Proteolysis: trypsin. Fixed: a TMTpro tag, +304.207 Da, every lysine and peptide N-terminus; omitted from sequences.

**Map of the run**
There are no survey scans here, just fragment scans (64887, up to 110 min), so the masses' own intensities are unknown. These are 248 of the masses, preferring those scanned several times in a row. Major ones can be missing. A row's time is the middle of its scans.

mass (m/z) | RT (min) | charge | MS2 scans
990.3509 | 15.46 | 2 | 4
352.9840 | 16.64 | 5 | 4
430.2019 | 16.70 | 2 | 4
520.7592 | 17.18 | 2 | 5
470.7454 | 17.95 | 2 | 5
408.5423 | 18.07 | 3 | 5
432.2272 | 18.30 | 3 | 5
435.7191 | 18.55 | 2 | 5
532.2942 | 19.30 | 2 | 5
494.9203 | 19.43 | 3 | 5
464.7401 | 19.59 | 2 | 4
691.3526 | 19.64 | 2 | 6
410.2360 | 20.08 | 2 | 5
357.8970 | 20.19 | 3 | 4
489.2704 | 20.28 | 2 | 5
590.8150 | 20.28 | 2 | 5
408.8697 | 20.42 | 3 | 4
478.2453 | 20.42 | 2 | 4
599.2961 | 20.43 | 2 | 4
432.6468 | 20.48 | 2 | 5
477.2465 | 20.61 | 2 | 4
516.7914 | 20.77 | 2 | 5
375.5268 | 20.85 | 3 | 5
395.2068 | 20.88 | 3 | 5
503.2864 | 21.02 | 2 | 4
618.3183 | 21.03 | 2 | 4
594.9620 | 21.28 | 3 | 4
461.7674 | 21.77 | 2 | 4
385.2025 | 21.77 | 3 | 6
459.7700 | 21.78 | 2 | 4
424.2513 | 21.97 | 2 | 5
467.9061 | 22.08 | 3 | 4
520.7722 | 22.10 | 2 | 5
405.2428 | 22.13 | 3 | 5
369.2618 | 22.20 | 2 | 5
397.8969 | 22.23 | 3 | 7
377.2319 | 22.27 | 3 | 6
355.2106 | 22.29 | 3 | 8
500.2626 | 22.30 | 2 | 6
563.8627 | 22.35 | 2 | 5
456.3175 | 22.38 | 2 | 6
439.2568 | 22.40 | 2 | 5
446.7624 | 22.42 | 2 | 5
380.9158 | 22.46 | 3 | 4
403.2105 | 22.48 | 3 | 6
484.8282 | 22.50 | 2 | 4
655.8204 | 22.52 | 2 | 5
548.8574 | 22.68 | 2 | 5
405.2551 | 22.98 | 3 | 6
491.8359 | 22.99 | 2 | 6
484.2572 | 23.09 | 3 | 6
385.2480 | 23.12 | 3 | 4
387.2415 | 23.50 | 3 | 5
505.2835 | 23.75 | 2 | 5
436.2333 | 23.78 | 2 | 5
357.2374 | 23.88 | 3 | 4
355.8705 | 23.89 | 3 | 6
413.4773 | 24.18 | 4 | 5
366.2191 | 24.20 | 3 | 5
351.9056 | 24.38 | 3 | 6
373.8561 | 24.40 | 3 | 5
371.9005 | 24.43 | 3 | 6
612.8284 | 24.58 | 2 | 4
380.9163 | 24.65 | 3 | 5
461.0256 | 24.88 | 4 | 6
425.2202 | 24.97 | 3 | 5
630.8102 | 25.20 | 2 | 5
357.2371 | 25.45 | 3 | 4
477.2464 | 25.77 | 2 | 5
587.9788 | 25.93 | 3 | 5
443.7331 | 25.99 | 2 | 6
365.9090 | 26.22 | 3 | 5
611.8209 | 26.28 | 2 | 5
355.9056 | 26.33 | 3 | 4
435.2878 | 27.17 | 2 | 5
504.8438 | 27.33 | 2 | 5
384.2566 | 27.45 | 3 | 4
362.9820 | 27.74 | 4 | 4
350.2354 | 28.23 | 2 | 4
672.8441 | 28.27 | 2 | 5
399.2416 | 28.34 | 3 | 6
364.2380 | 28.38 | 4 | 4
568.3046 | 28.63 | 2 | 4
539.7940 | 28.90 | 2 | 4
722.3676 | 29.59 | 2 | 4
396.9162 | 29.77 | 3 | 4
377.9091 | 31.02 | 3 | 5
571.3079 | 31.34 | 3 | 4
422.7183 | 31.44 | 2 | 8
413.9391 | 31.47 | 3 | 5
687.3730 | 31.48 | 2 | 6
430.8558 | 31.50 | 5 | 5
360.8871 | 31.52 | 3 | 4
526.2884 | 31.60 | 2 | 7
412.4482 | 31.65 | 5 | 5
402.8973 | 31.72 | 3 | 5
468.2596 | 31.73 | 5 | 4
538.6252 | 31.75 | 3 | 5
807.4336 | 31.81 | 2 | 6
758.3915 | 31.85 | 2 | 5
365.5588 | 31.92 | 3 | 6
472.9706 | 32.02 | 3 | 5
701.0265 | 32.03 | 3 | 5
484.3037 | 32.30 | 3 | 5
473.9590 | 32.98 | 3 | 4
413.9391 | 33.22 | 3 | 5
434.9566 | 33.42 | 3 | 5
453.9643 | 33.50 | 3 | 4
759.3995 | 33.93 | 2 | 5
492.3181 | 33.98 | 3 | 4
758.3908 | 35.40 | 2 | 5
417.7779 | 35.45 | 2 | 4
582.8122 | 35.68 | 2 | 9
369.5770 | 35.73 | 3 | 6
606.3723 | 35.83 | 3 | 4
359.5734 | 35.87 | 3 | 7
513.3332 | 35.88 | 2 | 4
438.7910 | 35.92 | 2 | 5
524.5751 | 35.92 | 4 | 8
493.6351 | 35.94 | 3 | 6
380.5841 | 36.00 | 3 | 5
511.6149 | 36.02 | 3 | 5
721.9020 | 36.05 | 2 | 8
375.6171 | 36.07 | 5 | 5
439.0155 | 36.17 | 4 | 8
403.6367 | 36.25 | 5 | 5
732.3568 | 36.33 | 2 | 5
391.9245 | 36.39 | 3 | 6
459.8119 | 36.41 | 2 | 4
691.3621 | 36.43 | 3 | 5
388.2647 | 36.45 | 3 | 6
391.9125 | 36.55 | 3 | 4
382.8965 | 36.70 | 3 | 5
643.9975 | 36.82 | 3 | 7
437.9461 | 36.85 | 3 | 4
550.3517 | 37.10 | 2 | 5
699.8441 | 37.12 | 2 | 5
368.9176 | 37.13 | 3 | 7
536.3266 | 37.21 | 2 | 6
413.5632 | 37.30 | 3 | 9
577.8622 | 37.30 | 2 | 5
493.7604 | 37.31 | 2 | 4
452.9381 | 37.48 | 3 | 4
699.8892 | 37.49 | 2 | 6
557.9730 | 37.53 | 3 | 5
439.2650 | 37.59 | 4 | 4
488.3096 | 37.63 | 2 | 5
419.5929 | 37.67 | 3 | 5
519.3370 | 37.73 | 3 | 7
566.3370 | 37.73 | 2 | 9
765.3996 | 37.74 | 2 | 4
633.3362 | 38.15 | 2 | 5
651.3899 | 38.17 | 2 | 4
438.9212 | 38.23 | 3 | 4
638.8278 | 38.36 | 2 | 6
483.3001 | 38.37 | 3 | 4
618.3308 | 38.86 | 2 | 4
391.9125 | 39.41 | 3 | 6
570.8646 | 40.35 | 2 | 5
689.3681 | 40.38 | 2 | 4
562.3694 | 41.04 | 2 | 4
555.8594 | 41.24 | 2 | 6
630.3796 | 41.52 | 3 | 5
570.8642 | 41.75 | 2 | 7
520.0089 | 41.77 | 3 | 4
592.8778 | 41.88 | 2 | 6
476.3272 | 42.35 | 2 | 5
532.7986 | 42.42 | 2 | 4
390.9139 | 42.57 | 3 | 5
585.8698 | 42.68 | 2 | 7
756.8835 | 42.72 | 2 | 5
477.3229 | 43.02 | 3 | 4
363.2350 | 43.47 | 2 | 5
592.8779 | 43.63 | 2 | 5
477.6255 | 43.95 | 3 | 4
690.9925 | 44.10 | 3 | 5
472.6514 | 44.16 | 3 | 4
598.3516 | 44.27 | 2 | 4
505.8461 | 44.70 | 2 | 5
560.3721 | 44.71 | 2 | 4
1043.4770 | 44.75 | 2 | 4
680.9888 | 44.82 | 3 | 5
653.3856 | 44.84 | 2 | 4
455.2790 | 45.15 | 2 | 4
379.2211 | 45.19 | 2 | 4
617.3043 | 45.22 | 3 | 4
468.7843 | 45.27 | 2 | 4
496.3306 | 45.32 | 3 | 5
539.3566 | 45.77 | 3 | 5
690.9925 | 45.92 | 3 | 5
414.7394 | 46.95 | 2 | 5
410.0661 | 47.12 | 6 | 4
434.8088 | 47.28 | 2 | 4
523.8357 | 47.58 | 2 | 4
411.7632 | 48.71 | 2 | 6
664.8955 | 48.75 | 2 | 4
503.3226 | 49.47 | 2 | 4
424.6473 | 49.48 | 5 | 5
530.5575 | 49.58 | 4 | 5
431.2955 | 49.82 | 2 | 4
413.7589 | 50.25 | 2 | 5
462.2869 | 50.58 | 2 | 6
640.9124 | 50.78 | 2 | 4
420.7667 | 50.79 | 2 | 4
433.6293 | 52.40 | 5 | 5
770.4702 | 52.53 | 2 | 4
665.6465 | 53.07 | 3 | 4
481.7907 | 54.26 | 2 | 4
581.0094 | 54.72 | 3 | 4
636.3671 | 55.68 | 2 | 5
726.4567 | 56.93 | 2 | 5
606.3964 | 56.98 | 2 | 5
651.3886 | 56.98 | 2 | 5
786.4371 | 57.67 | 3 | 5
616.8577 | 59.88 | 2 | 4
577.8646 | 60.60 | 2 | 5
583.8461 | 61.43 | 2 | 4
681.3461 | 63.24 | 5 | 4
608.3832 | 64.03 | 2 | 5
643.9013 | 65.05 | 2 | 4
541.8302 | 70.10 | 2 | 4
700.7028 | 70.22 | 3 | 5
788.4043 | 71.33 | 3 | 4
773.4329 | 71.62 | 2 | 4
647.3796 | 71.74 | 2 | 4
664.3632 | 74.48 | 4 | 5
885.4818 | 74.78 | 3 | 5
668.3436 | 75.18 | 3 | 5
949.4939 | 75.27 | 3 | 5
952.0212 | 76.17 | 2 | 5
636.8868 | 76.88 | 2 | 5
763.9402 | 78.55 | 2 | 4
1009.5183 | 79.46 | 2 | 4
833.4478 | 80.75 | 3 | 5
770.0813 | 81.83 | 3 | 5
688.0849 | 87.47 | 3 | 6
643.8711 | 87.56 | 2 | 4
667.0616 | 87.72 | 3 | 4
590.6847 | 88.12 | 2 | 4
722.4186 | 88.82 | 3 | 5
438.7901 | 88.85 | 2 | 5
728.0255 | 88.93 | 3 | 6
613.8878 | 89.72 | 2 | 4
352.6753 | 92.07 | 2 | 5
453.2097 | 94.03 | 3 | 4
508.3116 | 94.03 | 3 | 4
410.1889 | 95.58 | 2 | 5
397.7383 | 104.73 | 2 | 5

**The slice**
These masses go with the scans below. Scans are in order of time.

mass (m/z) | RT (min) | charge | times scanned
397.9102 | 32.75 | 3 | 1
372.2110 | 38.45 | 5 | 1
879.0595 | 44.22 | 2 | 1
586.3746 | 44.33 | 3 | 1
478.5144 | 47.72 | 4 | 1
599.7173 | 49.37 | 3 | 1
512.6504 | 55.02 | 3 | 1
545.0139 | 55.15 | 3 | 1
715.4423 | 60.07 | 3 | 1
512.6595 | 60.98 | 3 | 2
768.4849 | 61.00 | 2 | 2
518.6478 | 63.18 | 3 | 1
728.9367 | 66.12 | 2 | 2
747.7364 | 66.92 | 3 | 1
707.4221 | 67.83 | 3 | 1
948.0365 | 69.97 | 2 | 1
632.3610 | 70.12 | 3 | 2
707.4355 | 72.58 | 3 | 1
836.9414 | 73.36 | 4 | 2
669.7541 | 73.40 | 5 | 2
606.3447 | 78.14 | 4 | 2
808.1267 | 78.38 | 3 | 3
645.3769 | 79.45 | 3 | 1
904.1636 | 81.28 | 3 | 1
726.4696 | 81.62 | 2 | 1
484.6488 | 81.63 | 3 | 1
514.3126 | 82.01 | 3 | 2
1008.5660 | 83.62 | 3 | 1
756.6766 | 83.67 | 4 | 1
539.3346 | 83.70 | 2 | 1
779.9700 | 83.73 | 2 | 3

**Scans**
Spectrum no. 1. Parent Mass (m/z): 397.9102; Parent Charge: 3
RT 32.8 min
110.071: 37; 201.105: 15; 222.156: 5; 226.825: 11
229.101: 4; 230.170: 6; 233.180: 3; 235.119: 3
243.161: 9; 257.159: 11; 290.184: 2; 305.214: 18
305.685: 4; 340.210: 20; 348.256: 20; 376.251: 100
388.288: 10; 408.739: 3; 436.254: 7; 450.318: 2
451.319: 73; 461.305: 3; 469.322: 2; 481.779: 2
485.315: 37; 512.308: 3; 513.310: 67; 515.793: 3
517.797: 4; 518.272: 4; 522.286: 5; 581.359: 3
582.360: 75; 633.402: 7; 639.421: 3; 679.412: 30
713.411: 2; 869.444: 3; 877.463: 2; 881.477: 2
Identified fragments: none
ID: none found

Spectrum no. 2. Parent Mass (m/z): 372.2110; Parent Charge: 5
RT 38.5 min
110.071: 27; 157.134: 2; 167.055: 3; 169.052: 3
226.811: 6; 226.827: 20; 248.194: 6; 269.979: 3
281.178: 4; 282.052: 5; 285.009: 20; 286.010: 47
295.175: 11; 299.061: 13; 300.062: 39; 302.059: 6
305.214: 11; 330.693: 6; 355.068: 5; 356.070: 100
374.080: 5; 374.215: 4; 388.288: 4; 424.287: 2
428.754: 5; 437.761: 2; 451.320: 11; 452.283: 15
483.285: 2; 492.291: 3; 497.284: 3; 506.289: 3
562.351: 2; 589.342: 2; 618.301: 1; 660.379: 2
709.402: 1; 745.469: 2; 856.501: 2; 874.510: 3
Identified fragments: 451.320 y1, 709.402 y3, 452.283 b1, 589.342 b2, 295.175 b2^2, 660.379 b3, 330.693 b3^2, 874.510 b5, 437.761 b5^2, 506.289 b6^2, 562.351 y2-H2O, 856.501 b5-H2O, 428.754 b5-H2O^2, 497.284 b6-H2O^2, 424.287 a1, 110.071 immonium H, 305.214 tag ion
ID: FHALTHHEEK
Assignment confidence: 99%

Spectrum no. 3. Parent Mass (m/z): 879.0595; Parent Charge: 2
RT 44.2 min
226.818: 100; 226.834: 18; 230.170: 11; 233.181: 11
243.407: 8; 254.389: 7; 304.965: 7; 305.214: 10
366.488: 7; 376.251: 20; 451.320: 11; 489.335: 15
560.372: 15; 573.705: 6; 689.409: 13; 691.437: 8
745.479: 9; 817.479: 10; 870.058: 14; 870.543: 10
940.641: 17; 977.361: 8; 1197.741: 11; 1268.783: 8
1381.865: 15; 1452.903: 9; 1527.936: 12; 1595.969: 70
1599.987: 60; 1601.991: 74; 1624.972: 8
Identified fragments: 451.320 y1, 940.641 y3, 1197.741 y5, 1268.783 y6, 1381.865 y7, 691.437 y7^2, 376.251 b1, 489.335 b2, 560.372 b3, 689.409 b4, 817.479 b5, 870.058 precursor-H2O^2, 870.543 precursor-NH3^2, 305.214 tag ion
ID: ALAEQGKK
Assignment confidence: 99%

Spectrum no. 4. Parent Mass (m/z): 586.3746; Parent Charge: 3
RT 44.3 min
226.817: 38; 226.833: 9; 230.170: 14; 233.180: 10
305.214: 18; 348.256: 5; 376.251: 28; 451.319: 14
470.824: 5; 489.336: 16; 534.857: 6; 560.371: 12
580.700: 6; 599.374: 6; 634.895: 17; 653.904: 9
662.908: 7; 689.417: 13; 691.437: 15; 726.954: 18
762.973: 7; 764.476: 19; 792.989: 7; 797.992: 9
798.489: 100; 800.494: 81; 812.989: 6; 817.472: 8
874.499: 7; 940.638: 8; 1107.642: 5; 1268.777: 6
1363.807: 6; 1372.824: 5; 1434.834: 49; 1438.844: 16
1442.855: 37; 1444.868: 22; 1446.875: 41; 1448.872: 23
Same neutral mass as scan 3, at another charge and at about the same time. The peaks in common include that scan's b2, b3, b4, b5, y1, y3, y6 and y7^2.
Identified fragments: 451.319 y1, 940.638 y3, 470.824 y3^2, 534.857 y4^2, 599.374 y5^2, 1268.777 y6, 634.895 y6^2, 691.437 y7^2, 376.251 b1, 489.336 b2, 560.371 b3, 689.417 b4, 817.472 b5, 874.499 b6, 653.904 b7^2, 348.256 a1, 580.700 precursor-NH3^3, 305.214 tag ion
ID: ALAEQGKK
Assignment confidence: 99%

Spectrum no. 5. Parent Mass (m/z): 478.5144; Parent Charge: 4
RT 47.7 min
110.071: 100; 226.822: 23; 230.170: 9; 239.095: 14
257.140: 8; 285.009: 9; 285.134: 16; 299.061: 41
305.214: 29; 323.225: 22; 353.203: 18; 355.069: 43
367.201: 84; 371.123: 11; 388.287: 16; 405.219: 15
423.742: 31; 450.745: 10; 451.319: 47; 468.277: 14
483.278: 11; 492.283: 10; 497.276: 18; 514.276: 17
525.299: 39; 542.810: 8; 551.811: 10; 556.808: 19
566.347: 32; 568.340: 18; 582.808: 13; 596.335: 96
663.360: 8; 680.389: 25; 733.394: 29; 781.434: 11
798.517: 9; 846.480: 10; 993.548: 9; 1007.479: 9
Identified fragments: 451.319 y1, 566.347 y2, 680.389 y3, 781.434 y4, 468.277 b1, 525.299 b2, 596.335 b3, 733.394 b4, 367.201 b4^2, 846.480 b5, 423.742 b5^2, 993.548 b6, 497.276 b6^2, 663.360 y3-NH3, 450.745 y5-H2O^2, 568.340 a3, 257.140 internal-FH-CO, 285.134 internal-FH, 110.071 immonium H, 305.214 tag ion
ID: YGAHIFHTNDK
Assignment confidence: 99%

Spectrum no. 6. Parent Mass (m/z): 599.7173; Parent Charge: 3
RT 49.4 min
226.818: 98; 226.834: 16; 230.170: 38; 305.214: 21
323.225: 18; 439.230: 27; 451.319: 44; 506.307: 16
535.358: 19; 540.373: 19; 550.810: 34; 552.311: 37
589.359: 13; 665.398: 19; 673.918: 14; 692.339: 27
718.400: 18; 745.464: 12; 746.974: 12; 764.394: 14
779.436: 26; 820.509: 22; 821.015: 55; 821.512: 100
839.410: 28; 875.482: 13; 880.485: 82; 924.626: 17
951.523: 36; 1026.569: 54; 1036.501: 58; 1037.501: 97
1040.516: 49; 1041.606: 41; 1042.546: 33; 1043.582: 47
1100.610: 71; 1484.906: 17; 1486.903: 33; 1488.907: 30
Identified fragments: 451.319 y1, 540.373 y4^2, 589.359 b3, 718.400 b4, 673.918 b7^2, 665.398 b7-NH3^2, 305.214 tag ion
ID: NGIEPVKK
Assignment confidence: 90%
Apparently also in the isolation window: EEEFIAR [z=2] - 506.307 y4, 692.339 b3, 764.394 y6, 839.410 b4

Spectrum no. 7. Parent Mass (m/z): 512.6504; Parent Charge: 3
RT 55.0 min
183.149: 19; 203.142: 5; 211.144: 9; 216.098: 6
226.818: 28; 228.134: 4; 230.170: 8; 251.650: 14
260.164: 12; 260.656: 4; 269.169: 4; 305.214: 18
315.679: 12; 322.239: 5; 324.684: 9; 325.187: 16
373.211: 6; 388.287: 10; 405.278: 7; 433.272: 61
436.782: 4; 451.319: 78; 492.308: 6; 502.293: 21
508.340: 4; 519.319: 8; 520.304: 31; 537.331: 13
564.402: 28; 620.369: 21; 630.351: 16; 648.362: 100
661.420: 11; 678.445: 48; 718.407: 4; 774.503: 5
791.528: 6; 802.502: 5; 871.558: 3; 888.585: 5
Identified fragments: 451.319 y1, 564.402 y2, 678.445 y3, 791.528 y4, 888.585 y5, 433.272 b1, 520.304 b2, 648.362 b3, 661.420 y3-NH3, 774.503 y4-NH3, 871.558 y5-NH3, 502.293 b2-H2O, 630.351 b3-H2O, 405.278 a1, 492.308 a2, 620.369 a3, 183.149 internal-PL-CO, 211.144 internal-PL, 216.098 internal-SQ, 228.134 internal-LN, 325.187 internal-PLN, 305.214 tag ion
ID: QSQPLNLK
Assignment confidence: 99%

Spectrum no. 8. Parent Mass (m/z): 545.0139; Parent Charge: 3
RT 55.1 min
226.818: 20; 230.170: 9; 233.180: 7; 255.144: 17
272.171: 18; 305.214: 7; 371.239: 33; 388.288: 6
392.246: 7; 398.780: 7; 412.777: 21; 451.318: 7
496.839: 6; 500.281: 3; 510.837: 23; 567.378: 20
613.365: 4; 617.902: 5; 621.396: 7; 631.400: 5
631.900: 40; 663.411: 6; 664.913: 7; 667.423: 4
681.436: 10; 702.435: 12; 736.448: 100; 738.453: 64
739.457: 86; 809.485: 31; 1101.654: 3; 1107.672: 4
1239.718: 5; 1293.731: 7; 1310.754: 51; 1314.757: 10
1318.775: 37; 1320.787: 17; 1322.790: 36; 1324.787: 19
Identified fragments: 272.171 y2, 371.239 y3, 500.281 y4, 613.365 y5, 809.485 y7, 621.396 y8^2, 392.246 b1, 412.777 b2^2, 510.837 b4^2, 567.378 b5^2, 631.900 b6^2, 681.436 b7^2, 255.144 y2-NH3, 305.214 tag ion
ID: SKPVIEVPR
Assignment confidence: 99%

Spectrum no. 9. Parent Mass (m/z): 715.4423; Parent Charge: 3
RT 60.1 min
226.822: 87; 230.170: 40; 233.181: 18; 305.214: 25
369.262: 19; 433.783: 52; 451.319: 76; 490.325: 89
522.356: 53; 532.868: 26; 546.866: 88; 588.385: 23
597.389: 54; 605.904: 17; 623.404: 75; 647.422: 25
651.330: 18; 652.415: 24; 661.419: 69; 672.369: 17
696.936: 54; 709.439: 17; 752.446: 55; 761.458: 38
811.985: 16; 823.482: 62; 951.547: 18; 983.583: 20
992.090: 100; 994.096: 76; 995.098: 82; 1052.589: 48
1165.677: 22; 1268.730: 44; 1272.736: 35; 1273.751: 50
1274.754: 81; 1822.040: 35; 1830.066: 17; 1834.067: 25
Identified fragments: 451.319 y1, 522.356 y2, 623.404 y3, 752.446 y4, 823.482 y5, 951.547 y6, 1052.589 y7, 1165.677 y8, 369.262 b1^2, 433.783 b2^2, 490.325 b3^2, 546.866 b4^2, 597.389 b5^2, 661.419 b6^2, 696.936 b7^2, 761.458 b8^2, 811.985 b9^2, 588.385 b5-H2O^2, 652.415 b6-H2O^2, 709.439 precursor-H2O^3, 305.214 tag ion
ID: KELITQAETAK
Assignment confidence: 99%

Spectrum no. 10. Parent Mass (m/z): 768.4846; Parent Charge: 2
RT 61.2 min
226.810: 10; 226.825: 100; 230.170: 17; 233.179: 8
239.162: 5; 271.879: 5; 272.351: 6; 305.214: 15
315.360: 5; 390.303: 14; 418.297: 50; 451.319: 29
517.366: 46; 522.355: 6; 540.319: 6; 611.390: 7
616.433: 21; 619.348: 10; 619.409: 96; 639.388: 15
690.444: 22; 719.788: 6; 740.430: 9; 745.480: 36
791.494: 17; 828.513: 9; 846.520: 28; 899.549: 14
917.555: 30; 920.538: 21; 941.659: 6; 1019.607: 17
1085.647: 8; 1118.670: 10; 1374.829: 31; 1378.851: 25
Identified fragments: 451.319 y1, 522.355 y2, 619.409 y3, 690.444 y4, 791.494 y5, 920.538 y6, 1019.607 y7, 1118.670 y8, 418.297 b1, 517.366 b2, 616.433 b3, 745.480 b4, 846.520 b5, 917.555 b6, 1085.647 b8, 828.513 b5-H2O, 899.549 b6-H2O, 390.303 a1, 305.214 tag ion
ID: LVVETAPAK
Assignment confidence: 99%

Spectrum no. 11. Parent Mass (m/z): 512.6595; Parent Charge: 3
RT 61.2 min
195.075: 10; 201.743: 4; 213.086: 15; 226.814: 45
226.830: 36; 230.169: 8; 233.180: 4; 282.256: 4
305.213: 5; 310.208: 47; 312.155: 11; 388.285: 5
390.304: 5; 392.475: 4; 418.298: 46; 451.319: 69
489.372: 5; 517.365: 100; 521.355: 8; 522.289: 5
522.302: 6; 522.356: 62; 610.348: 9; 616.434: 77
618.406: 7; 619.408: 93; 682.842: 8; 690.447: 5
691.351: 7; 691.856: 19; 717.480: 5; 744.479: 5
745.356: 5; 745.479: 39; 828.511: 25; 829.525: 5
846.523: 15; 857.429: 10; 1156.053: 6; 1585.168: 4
The same neutral mass as scan 10, at another charge and at about the same time. Shared peaks include that scan's b2, b3, b4, b5, y1, y2, y3 and y4.
Identified fragments: 451.319 y1, 522.356 y2, 619.408 y3, 310.208 y3^2, 690.447 y4, 418.298 b1, 517.365 b2, 616.434 b3, 745.479 b4, 846.523 b5, 828.511 b5-H2O, 390.304 a1, 489.372 a2, 717.480 a4, 305.213 tag ion
ID: LVVETAPAK
Assignment confidence: 99%

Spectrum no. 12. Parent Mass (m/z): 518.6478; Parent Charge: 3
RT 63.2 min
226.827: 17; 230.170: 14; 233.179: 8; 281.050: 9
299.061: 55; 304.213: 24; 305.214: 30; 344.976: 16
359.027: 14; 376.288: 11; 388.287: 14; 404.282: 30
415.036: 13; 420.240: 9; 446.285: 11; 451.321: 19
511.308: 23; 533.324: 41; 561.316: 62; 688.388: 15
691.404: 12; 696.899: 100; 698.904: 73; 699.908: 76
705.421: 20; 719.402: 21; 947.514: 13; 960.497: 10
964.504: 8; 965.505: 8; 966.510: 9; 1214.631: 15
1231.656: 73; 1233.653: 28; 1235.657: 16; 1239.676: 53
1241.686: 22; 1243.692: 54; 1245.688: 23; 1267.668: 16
Identified fragments: 451.321 y1, 304.213 y2^2, 511.308 y5^2, 404.282 b1, 533.324 b2, 719.402 b3, 947.514 b5, 705.421 y3-NH3, 376.288 a1, 691.404 a3, 305.214 tag ion
ID: VEWLDRK
Assignment confidence: 99%

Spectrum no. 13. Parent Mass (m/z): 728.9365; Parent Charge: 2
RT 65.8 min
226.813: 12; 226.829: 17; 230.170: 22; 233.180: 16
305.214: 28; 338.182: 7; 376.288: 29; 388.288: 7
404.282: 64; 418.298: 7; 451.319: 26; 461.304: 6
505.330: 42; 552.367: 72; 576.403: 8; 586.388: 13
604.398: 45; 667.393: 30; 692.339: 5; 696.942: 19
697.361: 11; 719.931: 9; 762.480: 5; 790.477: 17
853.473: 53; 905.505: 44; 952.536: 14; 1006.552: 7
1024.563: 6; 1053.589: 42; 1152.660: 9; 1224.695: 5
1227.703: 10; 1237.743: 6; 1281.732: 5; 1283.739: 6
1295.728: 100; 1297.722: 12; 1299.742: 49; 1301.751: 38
Identified fragments: 451.319 y1, 552.367 y2, 667.393 y3, 853.473 y4, 952.536 y5, 1053.589 y6, 404.282 b1, 505.330 b2, 604.398 b3, 790.477 b4, 905.505 b5, 1006.552 b6, 586.388 b3-H2O, 376.288 a1, 576.403 a3, 762.480 a4, 719.931 precursor-H2O^2, 305.214 tag ion
ID: VTVWDTK
Assignment confidence: 99%

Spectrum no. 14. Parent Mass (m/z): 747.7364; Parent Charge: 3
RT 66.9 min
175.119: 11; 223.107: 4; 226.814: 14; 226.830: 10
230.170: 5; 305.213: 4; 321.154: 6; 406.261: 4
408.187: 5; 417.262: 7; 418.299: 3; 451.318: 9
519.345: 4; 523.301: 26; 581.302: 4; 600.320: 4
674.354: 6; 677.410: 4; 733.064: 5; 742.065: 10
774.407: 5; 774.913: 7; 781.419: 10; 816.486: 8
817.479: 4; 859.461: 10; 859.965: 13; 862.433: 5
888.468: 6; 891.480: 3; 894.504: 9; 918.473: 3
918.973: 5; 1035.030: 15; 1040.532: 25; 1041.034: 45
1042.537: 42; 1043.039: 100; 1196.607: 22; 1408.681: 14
Identified fragments: 175.119 y1, 581.302 y5, 781.419 y7, 894.504 y8, 1196.607 y11, 1408.681 y13, 918.473 y17^2, 406.261 b1, 519.345 b2, 677.410 b4, 417.262 b5^2, 523.301 b7^2, 674.354 b10^2, 774.407 b12^2, 859.461 b14^2, 321.154 y2-NH3, 408.187 y3-NH3, 816.486 b5-NH3, 600.320 b9-NH3^2, 742.065 precursor-NH3^3, 305.213 tag ion, 774.913 b12^2 isotope, 859.965 b14^2 isotope, 918.973 y17^2 isotope
ID: TIGTRPDNGMLSLGVSYR
Assignment confidence: 99%

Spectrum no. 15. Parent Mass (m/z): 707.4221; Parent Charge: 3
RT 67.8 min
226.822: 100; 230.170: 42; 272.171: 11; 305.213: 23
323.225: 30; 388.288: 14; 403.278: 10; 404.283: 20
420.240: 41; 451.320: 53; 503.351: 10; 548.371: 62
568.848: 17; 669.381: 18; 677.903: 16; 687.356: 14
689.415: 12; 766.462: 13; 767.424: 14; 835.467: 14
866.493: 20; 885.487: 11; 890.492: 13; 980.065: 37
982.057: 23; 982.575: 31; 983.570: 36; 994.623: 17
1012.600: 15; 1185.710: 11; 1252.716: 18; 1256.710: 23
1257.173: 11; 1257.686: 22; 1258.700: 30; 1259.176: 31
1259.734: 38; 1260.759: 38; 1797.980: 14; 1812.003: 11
Identified fragments: 451.320 y1, 766.462 y4, 568.848 b5^2, 677.903 b7^2, 835.467 b10^2, 669.381 b7-NH3^2, 305.213 tag ion
ID: NGKIDFASLDK
Assignment confidence: 90%

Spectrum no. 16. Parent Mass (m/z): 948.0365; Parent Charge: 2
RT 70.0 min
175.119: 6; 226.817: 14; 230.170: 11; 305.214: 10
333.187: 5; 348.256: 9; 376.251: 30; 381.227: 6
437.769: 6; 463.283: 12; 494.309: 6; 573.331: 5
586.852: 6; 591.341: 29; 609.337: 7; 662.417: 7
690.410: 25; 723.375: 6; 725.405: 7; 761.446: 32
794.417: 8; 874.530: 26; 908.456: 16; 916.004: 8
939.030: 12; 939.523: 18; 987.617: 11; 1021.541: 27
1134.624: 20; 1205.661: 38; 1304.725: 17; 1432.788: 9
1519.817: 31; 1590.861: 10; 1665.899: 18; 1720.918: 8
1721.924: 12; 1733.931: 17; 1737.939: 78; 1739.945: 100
Identified fragments: 175.119 y1, 333.187 y3, 609.337 y5, 723.375 y6, 794.417 y7, 908.456 y8, 1021.541 y9, 1134.624 y10, 1205.661 y11, 1304.725 y12, 1432.788 y13, 1519.817 y14, 376.251 b1, 463.283 b2, 591.341 b3, 690.410 b4, 761.446 b5, 874.530 b6, 987.617 b7, 573.331 b3-H2O, 348.256 a1, 662.417 a4, 939.030 precursor-H2O^2, 939.523 precursor-NH3^2, 305.214 tag ion
ID: ASQVAILNANYIASR
Assignment confidence: 99%

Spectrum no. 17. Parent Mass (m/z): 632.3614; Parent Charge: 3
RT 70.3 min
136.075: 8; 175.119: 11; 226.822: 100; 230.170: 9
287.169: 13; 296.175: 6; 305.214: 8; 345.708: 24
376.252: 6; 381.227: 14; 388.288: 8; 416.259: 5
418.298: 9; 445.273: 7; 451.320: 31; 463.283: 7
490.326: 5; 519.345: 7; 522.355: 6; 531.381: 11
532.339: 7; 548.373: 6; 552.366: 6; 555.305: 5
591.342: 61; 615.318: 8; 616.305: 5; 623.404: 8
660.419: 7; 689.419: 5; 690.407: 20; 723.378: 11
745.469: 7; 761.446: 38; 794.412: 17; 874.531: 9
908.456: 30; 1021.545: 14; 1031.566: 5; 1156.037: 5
The same neutral mass as scan 16, at another charge and at about the same time. Recurring here: that scan's b4, b5, b6, y1, y6, y7, y8 and y9.
Identified fragments: 175.119 y1, 723.378 y6, 794.412 y7, 908.456 y8, 1021.545 y9, 376.252 b1, 463.283 b2, 591.342 b3, 690.407 b4, 761.446 b5, 874.531 b6, 445.273 b2-H2O, 136.075 immonium Y, 305.214 tag ion
ID: ASQVAILNANYIASR
Assignment confidence: 99%

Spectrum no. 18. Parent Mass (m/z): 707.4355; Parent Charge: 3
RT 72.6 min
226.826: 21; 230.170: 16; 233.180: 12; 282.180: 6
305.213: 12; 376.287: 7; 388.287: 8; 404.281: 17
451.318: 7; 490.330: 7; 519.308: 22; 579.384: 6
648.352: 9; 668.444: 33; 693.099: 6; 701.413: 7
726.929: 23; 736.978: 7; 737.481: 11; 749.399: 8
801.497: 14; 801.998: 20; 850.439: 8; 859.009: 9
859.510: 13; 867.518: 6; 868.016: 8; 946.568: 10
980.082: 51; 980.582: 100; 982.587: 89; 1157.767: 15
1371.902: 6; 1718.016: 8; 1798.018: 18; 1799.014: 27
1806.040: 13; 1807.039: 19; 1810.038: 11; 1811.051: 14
Identified fragments: 668.444 y6, 1157.767 y8, 579.384 y8^2, 1371.902 y10, 736.978 y11^2, 801.497 y12^2, 859.009 y13^2, 404.281 b1, 519.308 b2, 648.352 b3, 749.399 b4, 850.439 b5, 726.929 b8^2, 867.518 b11^2, 376.287 a1, 282.180 internal-PLA, 305.213 tag ion, 737.481 y11^2 isotope, 801.998 y12^2 isotope, 859.510 y13^2 isotope, 868.016 b11^2 isotope
ID: VDETTLGKPLAVIR
Assignment confidence: 99%

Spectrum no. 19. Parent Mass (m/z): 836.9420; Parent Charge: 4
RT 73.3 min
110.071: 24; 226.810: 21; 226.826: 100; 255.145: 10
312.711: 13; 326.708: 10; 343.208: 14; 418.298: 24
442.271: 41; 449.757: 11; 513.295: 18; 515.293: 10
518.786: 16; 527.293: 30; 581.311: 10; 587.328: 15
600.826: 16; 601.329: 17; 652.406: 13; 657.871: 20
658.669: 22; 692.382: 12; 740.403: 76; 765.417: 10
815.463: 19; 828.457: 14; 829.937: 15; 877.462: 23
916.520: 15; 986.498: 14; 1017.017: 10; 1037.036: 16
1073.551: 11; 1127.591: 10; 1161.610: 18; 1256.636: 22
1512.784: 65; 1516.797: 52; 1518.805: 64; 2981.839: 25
Identified fragments: 343.208 y3, 515.293 y5, 740.403 y7, 877.462 y8, 1161.610 y11, 581.311 y11^2, 442.271 b1, 652.406 b3, 326.708 b3^2, 916.520 b5, 527.293 b6^2, 600.826 b7^2, 986.498 b14^2, 1256.636 y23-H2O^2, 449.757 b5-H2O^2, 110.071 immonium H, 601.329 b7^2 isotope
ID: HPIYTHFLSQEAQDVIGQVHPQTAPAR
Assignment confidence: 90%

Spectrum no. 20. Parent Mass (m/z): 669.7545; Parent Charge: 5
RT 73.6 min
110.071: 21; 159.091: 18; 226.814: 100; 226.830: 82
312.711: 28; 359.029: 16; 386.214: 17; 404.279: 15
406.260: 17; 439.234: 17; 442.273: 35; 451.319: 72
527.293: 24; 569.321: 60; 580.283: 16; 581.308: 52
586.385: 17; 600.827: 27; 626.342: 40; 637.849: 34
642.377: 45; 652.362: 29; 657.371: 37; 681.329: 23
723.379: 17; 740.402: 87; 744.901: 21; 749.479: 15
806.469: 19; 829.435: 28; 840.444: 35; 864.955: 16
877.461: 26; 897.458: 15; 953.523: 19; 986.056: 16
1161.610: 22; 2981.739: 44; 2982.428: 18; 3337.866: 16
The same neutral mass as scan 19, in a different charge state and at about the same time. Shared peaks include that scan's b1, b6^2, b7^2, y7, y8, y11 and y11^2.
Identified fragments: 740.402 y7, 877.461 y8, 439.234 y8^2, 1161.610 y11, 581.308 y11^2, 637.849 y12^2, 744.901 y14^2, 442.273 b1, 527.293 b6^2, 600.827 b7^2, 657.371 b8^2, 829.435 b11^2, 864.955 b12^2, 723.379 y7-NH3, 110.071 immonium H
ID: HPIYTHFLSQEAQDVIGQVHPQTAPAR
Assignment confidence: 90%

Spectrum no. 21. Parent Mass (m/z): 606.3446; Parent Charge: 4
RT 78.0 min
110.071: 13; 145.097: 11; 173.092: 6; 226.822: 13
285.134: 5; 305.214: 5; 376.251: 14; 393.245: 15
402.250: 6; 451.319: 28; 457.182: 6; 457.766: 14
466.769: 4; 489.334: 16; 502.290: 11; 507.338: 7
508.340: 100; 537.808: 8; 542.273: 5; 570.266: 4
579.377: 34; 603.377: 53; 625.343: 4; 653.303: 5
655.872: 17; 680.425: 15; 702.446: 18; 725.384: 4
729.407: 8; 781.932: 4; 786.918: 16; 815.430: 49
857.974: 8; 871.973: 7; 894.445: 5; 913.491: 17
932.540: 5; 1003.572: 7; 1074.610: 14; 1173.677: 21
Identified fragments: 451.319 y1, 508.340 y2, 579.377 y3, 680.425 y4, 625.343 y9^2, 376.251 b1, 489.334 b2, 603.377 b3, 702.446 b4, 932.540 b6, 1003.572 b7, 1074.610 b8, 1173.677 b9, 655.872 b10^2, 729.407 b11^2, 786.918 b12^2, 815.430 b13^2, 871.973 b14^2, 913.491 b15-H2O^2, 145.097 internal-TA-CO, 173.092 internal-TA, 285.134 internal-HF, 457.182 internal-HFDG, 110.071 immonium H, 305.214 tag ion
ID: ALNVTEAAVHFDGITAGK
Assignment confidence: 99%

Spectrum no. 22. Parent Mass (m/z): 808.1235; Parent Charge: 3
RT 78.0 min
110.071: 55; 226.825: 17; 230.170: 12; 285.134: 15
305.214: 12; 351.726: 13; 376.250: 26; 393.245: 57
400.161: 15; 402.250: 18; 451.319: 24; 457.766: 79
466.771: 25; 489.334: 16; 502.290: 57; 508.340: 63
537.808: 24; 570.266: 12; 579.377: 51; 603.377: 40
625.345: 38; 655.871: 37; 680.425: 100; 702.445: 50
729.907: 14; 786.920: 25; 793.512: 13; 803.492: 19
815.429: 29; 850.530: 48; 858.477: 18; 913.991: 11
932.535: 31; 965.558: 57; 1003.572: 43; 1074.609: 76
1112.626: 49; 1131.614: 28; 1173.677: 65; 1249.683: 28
The same neutral mass as scan 21, at another charge and at about the same time. The peaks in common include scan 21's b10^2, b12^2, b13^2, y1, y2, y3, y4 and y9^2.
Identified fragments: 451.319 y1, 508.340 y2, 579.377 y3, 680.425 y4, 793.512 y5, 850.530 y6, 965.558 y7, 1112.626 y8, 1249.683 y9, 625.345 y9^2, 376.250 b1, 489.334 b2, 603.377 b3, 702.445 b4, 803.492 b5, 932.535 b6, 1003.572 b7, 1074.609 b8, 1173.677 b9, 655.871 b10^2, 786.920 b12^2, 815.429 b13^2, 285.134 internal-HF, 400.161 internal-HFD, 110.071 immonium H, 305.214 tag ion
ID: ALNVTEAAVHFDGITAGK
Assignment confidence: 99%

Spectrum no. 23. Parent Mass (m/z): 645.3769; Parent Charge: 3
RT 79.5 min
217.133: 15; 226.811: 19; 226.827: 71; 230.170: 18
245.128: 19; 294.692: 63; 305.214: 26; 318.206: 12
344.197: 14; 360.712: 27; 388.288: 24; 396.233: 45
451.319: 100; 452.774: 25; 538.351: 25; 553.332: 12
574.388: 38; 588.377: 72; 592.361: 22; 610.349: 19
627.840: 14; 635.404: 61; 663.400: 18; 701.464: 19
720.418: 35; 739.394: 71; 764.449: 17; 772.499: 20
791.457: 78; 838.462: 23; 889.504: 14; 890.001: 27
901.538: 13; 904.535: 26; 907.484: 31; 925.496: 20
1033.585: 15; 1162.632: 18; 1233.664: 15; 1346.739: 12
Identified fragments: 451.319 y1, 588.377 y2, 294.692 y2^2, 701.464 y3, 772.499 y4, 901.538 y5, 592.361 b3, 663.400 b4, 720.418 b5, 791.457 b6, 904.535 b7, 1033.585 b8, 1162.632 b9, 1233.664 b10, 1346.739 b11, 635.404 a4, 305.214 tag ion
ID: STVAGALEEALHK
Assignment confidence: 99%

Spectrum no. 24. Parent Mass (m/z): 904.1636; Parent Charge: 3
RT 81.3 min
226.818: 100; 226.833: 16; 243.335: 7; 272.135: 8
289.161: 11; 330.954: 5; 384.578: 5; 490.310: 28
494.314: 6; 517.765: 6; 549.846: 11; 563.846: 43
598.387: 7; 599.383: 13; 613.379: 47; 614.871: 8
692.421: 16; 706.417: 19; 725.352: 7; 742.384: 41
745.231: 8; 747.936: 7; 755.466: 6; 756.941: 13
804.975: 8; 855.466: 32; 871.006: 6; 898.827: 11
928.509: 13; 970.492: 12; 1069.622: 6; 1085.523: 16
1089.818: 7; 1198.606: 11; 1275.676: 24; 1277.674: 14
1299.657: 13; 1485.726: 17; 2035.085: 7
Identified fragments: 289.161 y2, 742.384 y7, 855.466 y8, 970.492 y9, 1085.523 y10, 1198.606 y11, 1299.657 y12, 1485.726 y13, 490.310 b3^2, 563.846 b4^2, 613.379 b5^2, 706.417 b6^2, 756.941 b7^2, 871.006 b9^2, 928.509 b10^2, 272.135 y2-NH3, 725.352 y7-NH3, 747.936 b7-H2O^2, 804.975 b8-NH3^2
ID: KNQFVWTIDDIPAGVENR
Assignment confidence: 99%

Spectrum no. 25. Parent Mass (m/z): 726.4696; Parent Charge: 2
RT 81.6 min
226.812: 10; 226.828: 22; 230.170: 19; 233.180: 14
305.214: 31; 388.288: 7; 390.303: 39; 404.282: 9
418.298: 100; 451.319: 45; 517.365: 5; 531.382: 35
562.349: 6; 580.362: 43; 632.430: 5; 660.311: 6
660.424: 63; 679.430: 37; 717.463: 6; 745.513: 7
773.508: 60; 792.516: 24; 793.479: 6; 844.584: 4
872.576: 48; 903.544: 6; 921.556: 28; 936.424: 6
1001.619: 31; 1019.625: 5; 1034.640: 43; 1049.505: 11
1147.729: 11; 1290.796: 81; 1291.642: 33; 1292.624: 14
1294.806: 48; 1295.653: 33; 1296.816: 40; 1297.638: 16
Identified fragments: 451.319 y1, 580.362 y2, 679.430 y3, 792.516 y4, 921.556 y5, 1034.640 y6, 418.298 b1, 531.382 b2, 660.424 b3, 773.508 b4, 872.576 b5, 1001.619 b6, 562.349 y2-H2O, 903.544 y5-H2O, 390.303 a1, 632.430 a3, 745.513 a4, 844.584 a5, 717.463 precursor-H2O^2, 305.214 tag ion
ID: IIELVEK
Assignment confidence: 95%

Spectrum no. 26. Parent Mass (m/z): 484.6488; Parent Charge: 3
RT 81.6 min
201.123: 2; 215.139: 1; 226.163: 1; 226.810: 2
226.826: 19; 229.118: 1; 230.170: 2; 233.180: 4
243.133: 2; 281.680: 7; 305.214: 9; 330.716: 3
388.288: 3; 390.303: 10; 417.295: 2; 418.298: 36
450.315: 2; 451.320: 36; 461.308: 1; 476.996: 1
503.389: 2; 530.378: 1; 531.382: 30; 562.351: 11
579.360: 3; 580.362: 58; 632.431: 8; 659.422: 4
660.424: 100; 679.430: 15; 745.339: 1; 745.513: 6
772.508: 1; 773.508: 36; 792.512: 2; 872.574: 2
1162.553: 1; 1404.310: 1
The same neutral mass as scan 25, in a different charge state and at about the same time. The peaks in common include that scan's b2, b3, b4, b5, y1, y2, y3 and y4.
Identified fragments: 451.320 y1, 226.163 y1^2, 580.362 y2, 679.430 y3, 792.512 y4, 418.298 b1, 531.382 b2, 660.424 b3, 773.508 b4, 872.574 b5, 562.351 y2-H2O, 281.680 y2-H2O^2, 390.303 a1, 503.389 a2, 632.431 a3, 745.513 a4, 201.123 internal-VE-CO, 215.139 internal-IE-CO, 229.118 internal-VE, 243.133 internal-IE, 305.214 tag ion
ID: IIELVEK
Assignment confidence: 95%

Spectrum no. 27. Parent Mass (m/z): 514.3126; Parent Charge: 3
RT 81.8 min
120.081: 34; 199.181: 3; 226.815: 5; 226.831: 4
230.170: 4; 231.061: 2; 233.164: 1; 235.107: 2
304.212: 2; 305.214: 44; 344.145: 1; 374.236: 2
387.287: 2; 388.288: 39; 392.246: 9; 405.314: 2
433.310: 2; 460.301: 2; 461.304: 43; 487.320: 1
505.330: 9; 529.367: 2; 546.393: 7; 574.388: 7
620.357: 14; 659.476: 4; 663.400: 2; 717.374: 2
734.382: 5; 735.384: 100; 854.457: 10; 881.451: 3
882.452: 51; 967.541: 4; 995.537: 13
Identified fragments: none
ID: unidentified

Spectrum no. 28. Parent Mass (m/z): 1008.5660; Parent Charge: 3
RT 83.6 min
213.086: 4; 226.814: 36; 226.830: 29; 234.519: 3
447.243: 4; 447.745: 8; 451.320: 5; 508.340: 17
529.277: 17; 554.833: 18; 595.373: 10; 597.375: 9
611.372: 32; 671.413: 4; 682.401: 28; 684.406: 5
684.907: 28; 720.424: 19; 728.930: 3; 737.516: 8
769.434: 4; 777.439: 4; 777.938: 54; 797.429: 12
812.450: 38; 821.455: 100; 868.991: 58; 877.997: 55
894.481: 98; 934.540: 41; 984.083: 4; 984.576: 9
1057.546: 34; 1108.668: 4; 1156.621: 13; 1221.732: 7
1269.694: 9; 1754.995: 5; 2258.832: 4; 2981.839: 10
Identified fragments: 451.320 y1, 508.340 y2, 595.373 y3, 682.401 y4, 797.429 y5, 894.481 y6, 447.745 y6^2, 1057.546 y7, 529.277 y7^2, 1156.621 y8, 1269.694 y9, 737.516 b1, 1108.668 b5, 554.833 b5^2, 1221.732 b6, 611.372 b6^2, 684.907 b7^2, 720.424 b8^2, 777.938 b9^2, 821.455 b10^2, 1754.995 b11, 877.997 b11^2, 934.540 b12^2, 984.083 b13^2, 769.434 b9-NH3^2, 812.450 b10-H2O^2, 868.991 b11-H2O^2, 213.086 internal-PD, 984.576 b13^2 isotope
ID: KAGENIFADSLLVYPDSSGK
Assignment confidence: 99%

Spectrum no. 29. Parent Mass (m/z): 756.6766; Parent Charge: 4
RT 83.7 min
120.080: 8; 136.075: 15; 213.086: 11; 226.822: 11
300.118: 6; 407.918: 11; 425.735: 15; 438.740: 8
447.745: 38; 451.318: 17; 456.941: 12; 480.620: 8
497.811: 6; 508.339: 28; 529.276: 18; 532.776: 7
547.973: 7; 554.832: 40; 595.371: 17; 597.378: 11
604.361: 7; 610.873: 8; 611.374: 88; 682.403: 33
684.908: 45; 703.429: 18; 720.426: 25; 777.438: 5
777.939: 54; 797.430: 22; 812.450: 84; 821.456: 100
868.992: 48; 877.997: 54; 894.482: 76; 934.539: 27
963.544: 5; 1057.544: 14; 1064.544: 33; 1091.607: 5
The same neutral mass as scan 28, at another charge and at about the same time. Recurring here: that scan's y2, y3, y4, y5, y6, y6^2, y7 and y7^2.
Identified fragments: 451.318 y1, 508.339 y2, 595.371 y3, 682.403 y4, 797.430 y5, 894.482 y6, 447.745 y6^2, 1057.544 y7, 529.276 y7^2, 497.811 b4^2, 554.832 b5^2, 611.374 b6^2, 684.908 b7^2, 720.426 b8^2, 777.939 b9^2, 821.456 b10^2, 877.997 b11^2, 934.539 b12^2, 438.740 y6-H2O^2, 812.450 b10-H2O^2, 868.992 b11-H2O^2, 213.086 internal-PD, 300.118 internal-PDS, 120.080 immonium F, 136.075 immonium Y
ID: KAGENIFADSLLVYPDSSGK
Assignment confidence: 99%

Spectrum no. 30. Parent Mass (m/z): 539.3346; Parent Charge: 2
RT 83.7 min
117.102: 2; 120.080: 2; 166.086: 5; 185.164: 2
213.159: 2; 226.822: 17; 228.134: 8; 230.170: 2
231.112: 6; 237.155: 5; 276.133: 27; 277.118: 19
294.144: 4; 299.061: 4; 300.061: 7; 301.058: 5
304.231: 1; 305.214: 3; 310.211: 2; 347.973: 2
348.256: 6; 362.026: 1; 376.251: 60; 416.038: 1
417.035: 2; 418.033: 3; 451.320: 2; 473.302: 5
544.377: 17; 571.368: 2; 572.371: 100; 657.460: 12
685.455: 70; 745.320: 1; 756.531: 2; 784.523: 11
Identified fragments: 166.086 y1, 294.144 y2, 376.251 b1, 473.302 b2, 572.371 b3, 685.455 b4, 784.523 b5, 276.133 y2-H2O, 277.118 y2-NH3, 348.256 a1, 544.377 a3, 657.460 a4, 756.531 a5, 185.164 internal-VI-CO, 213.159 internal-VI, 228.134 internal-VQ, 310.211 internal-PVI, 120.080 immonium F, 305.214 tag ion
ID: APVIVQF
Assignment confidence: 99%

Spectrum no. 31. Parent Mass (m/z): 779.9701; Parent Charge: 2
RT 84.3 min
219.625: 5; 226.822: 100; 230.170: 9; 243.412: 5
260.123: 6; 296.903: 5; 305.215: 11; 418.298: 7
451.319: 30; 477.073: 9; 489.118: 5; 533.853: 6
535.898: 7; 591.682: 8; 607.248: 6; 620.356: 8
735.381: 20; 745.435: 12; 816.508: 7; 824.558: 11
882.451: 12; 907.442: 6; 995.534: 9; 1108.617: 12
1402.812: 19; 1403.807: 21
Identified fragments: 451.319 y1, 824.558 y4, 620.356 b3, 735.381 b4, 882.451 b5, 995.534 b6, 1108.617 b7, 305.215 tag ion
ID: SLDDFLIK
Assignment confidence: 98%

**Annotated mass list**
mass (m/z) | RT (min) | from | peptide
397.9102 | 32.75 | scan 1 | unassigned
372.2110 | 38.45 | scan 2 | FHALTHHEEK
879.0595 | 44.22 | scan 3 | ALAEQGKK
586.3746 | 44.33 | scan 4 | ALAEQGKK
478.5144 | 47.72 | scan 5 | YGAHIFHTNDK
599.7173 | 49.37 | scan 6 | NGIEPVKK
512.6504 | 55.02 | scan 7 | QSQPLNLK
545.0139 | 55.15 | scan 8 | SKPVIEVPR
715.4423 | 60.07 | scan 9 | KELITQAETAK
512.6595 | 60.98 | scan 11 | LVVETAPAK
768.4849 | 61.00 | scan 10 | LVVETAPAK
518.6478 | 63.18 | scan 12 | VEWLDRK
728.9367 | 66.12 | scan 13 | VTVWDTK
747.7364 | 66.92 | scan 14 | TIGTRPDNGMLSLGVSYR
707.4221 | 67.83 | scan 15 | NGKIDFASLDK
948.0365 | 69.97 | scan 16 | ASQVAILNANYIASR
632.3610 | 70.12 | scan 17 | ASQVAILNANYIASR
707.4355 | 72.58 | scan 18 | VDETTLGKPLAVIR
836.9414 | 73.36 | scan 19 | HPIYTHFLSQEAQDVIGQVHPQTAPAR
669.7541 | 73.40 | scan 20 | HPIYTHFLSQEAQDVIGQVHPQTAPAR
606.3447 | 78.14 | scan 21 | ALNVTEAAVHFDGITAGK
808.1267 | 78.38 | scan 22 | ALNVTEAAVHFDGITAGK
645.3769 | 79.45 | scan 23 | STVAGALEEALHK
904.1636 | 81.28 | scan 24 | KNQFVWTIDDIPAGVENR
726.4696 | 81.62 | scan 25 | IIELVEK
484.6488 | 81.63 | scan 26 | IIELVEK
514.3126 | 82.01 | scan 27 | unassigned
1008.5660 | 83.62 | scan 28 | KAGENIFADSLLVYPDSSGK
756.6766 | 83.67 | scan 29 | KAGENIFADSLLVYPDSSGK
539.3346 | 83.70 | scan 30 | APVIVQF
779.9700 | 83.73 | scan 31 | SLDDFLIK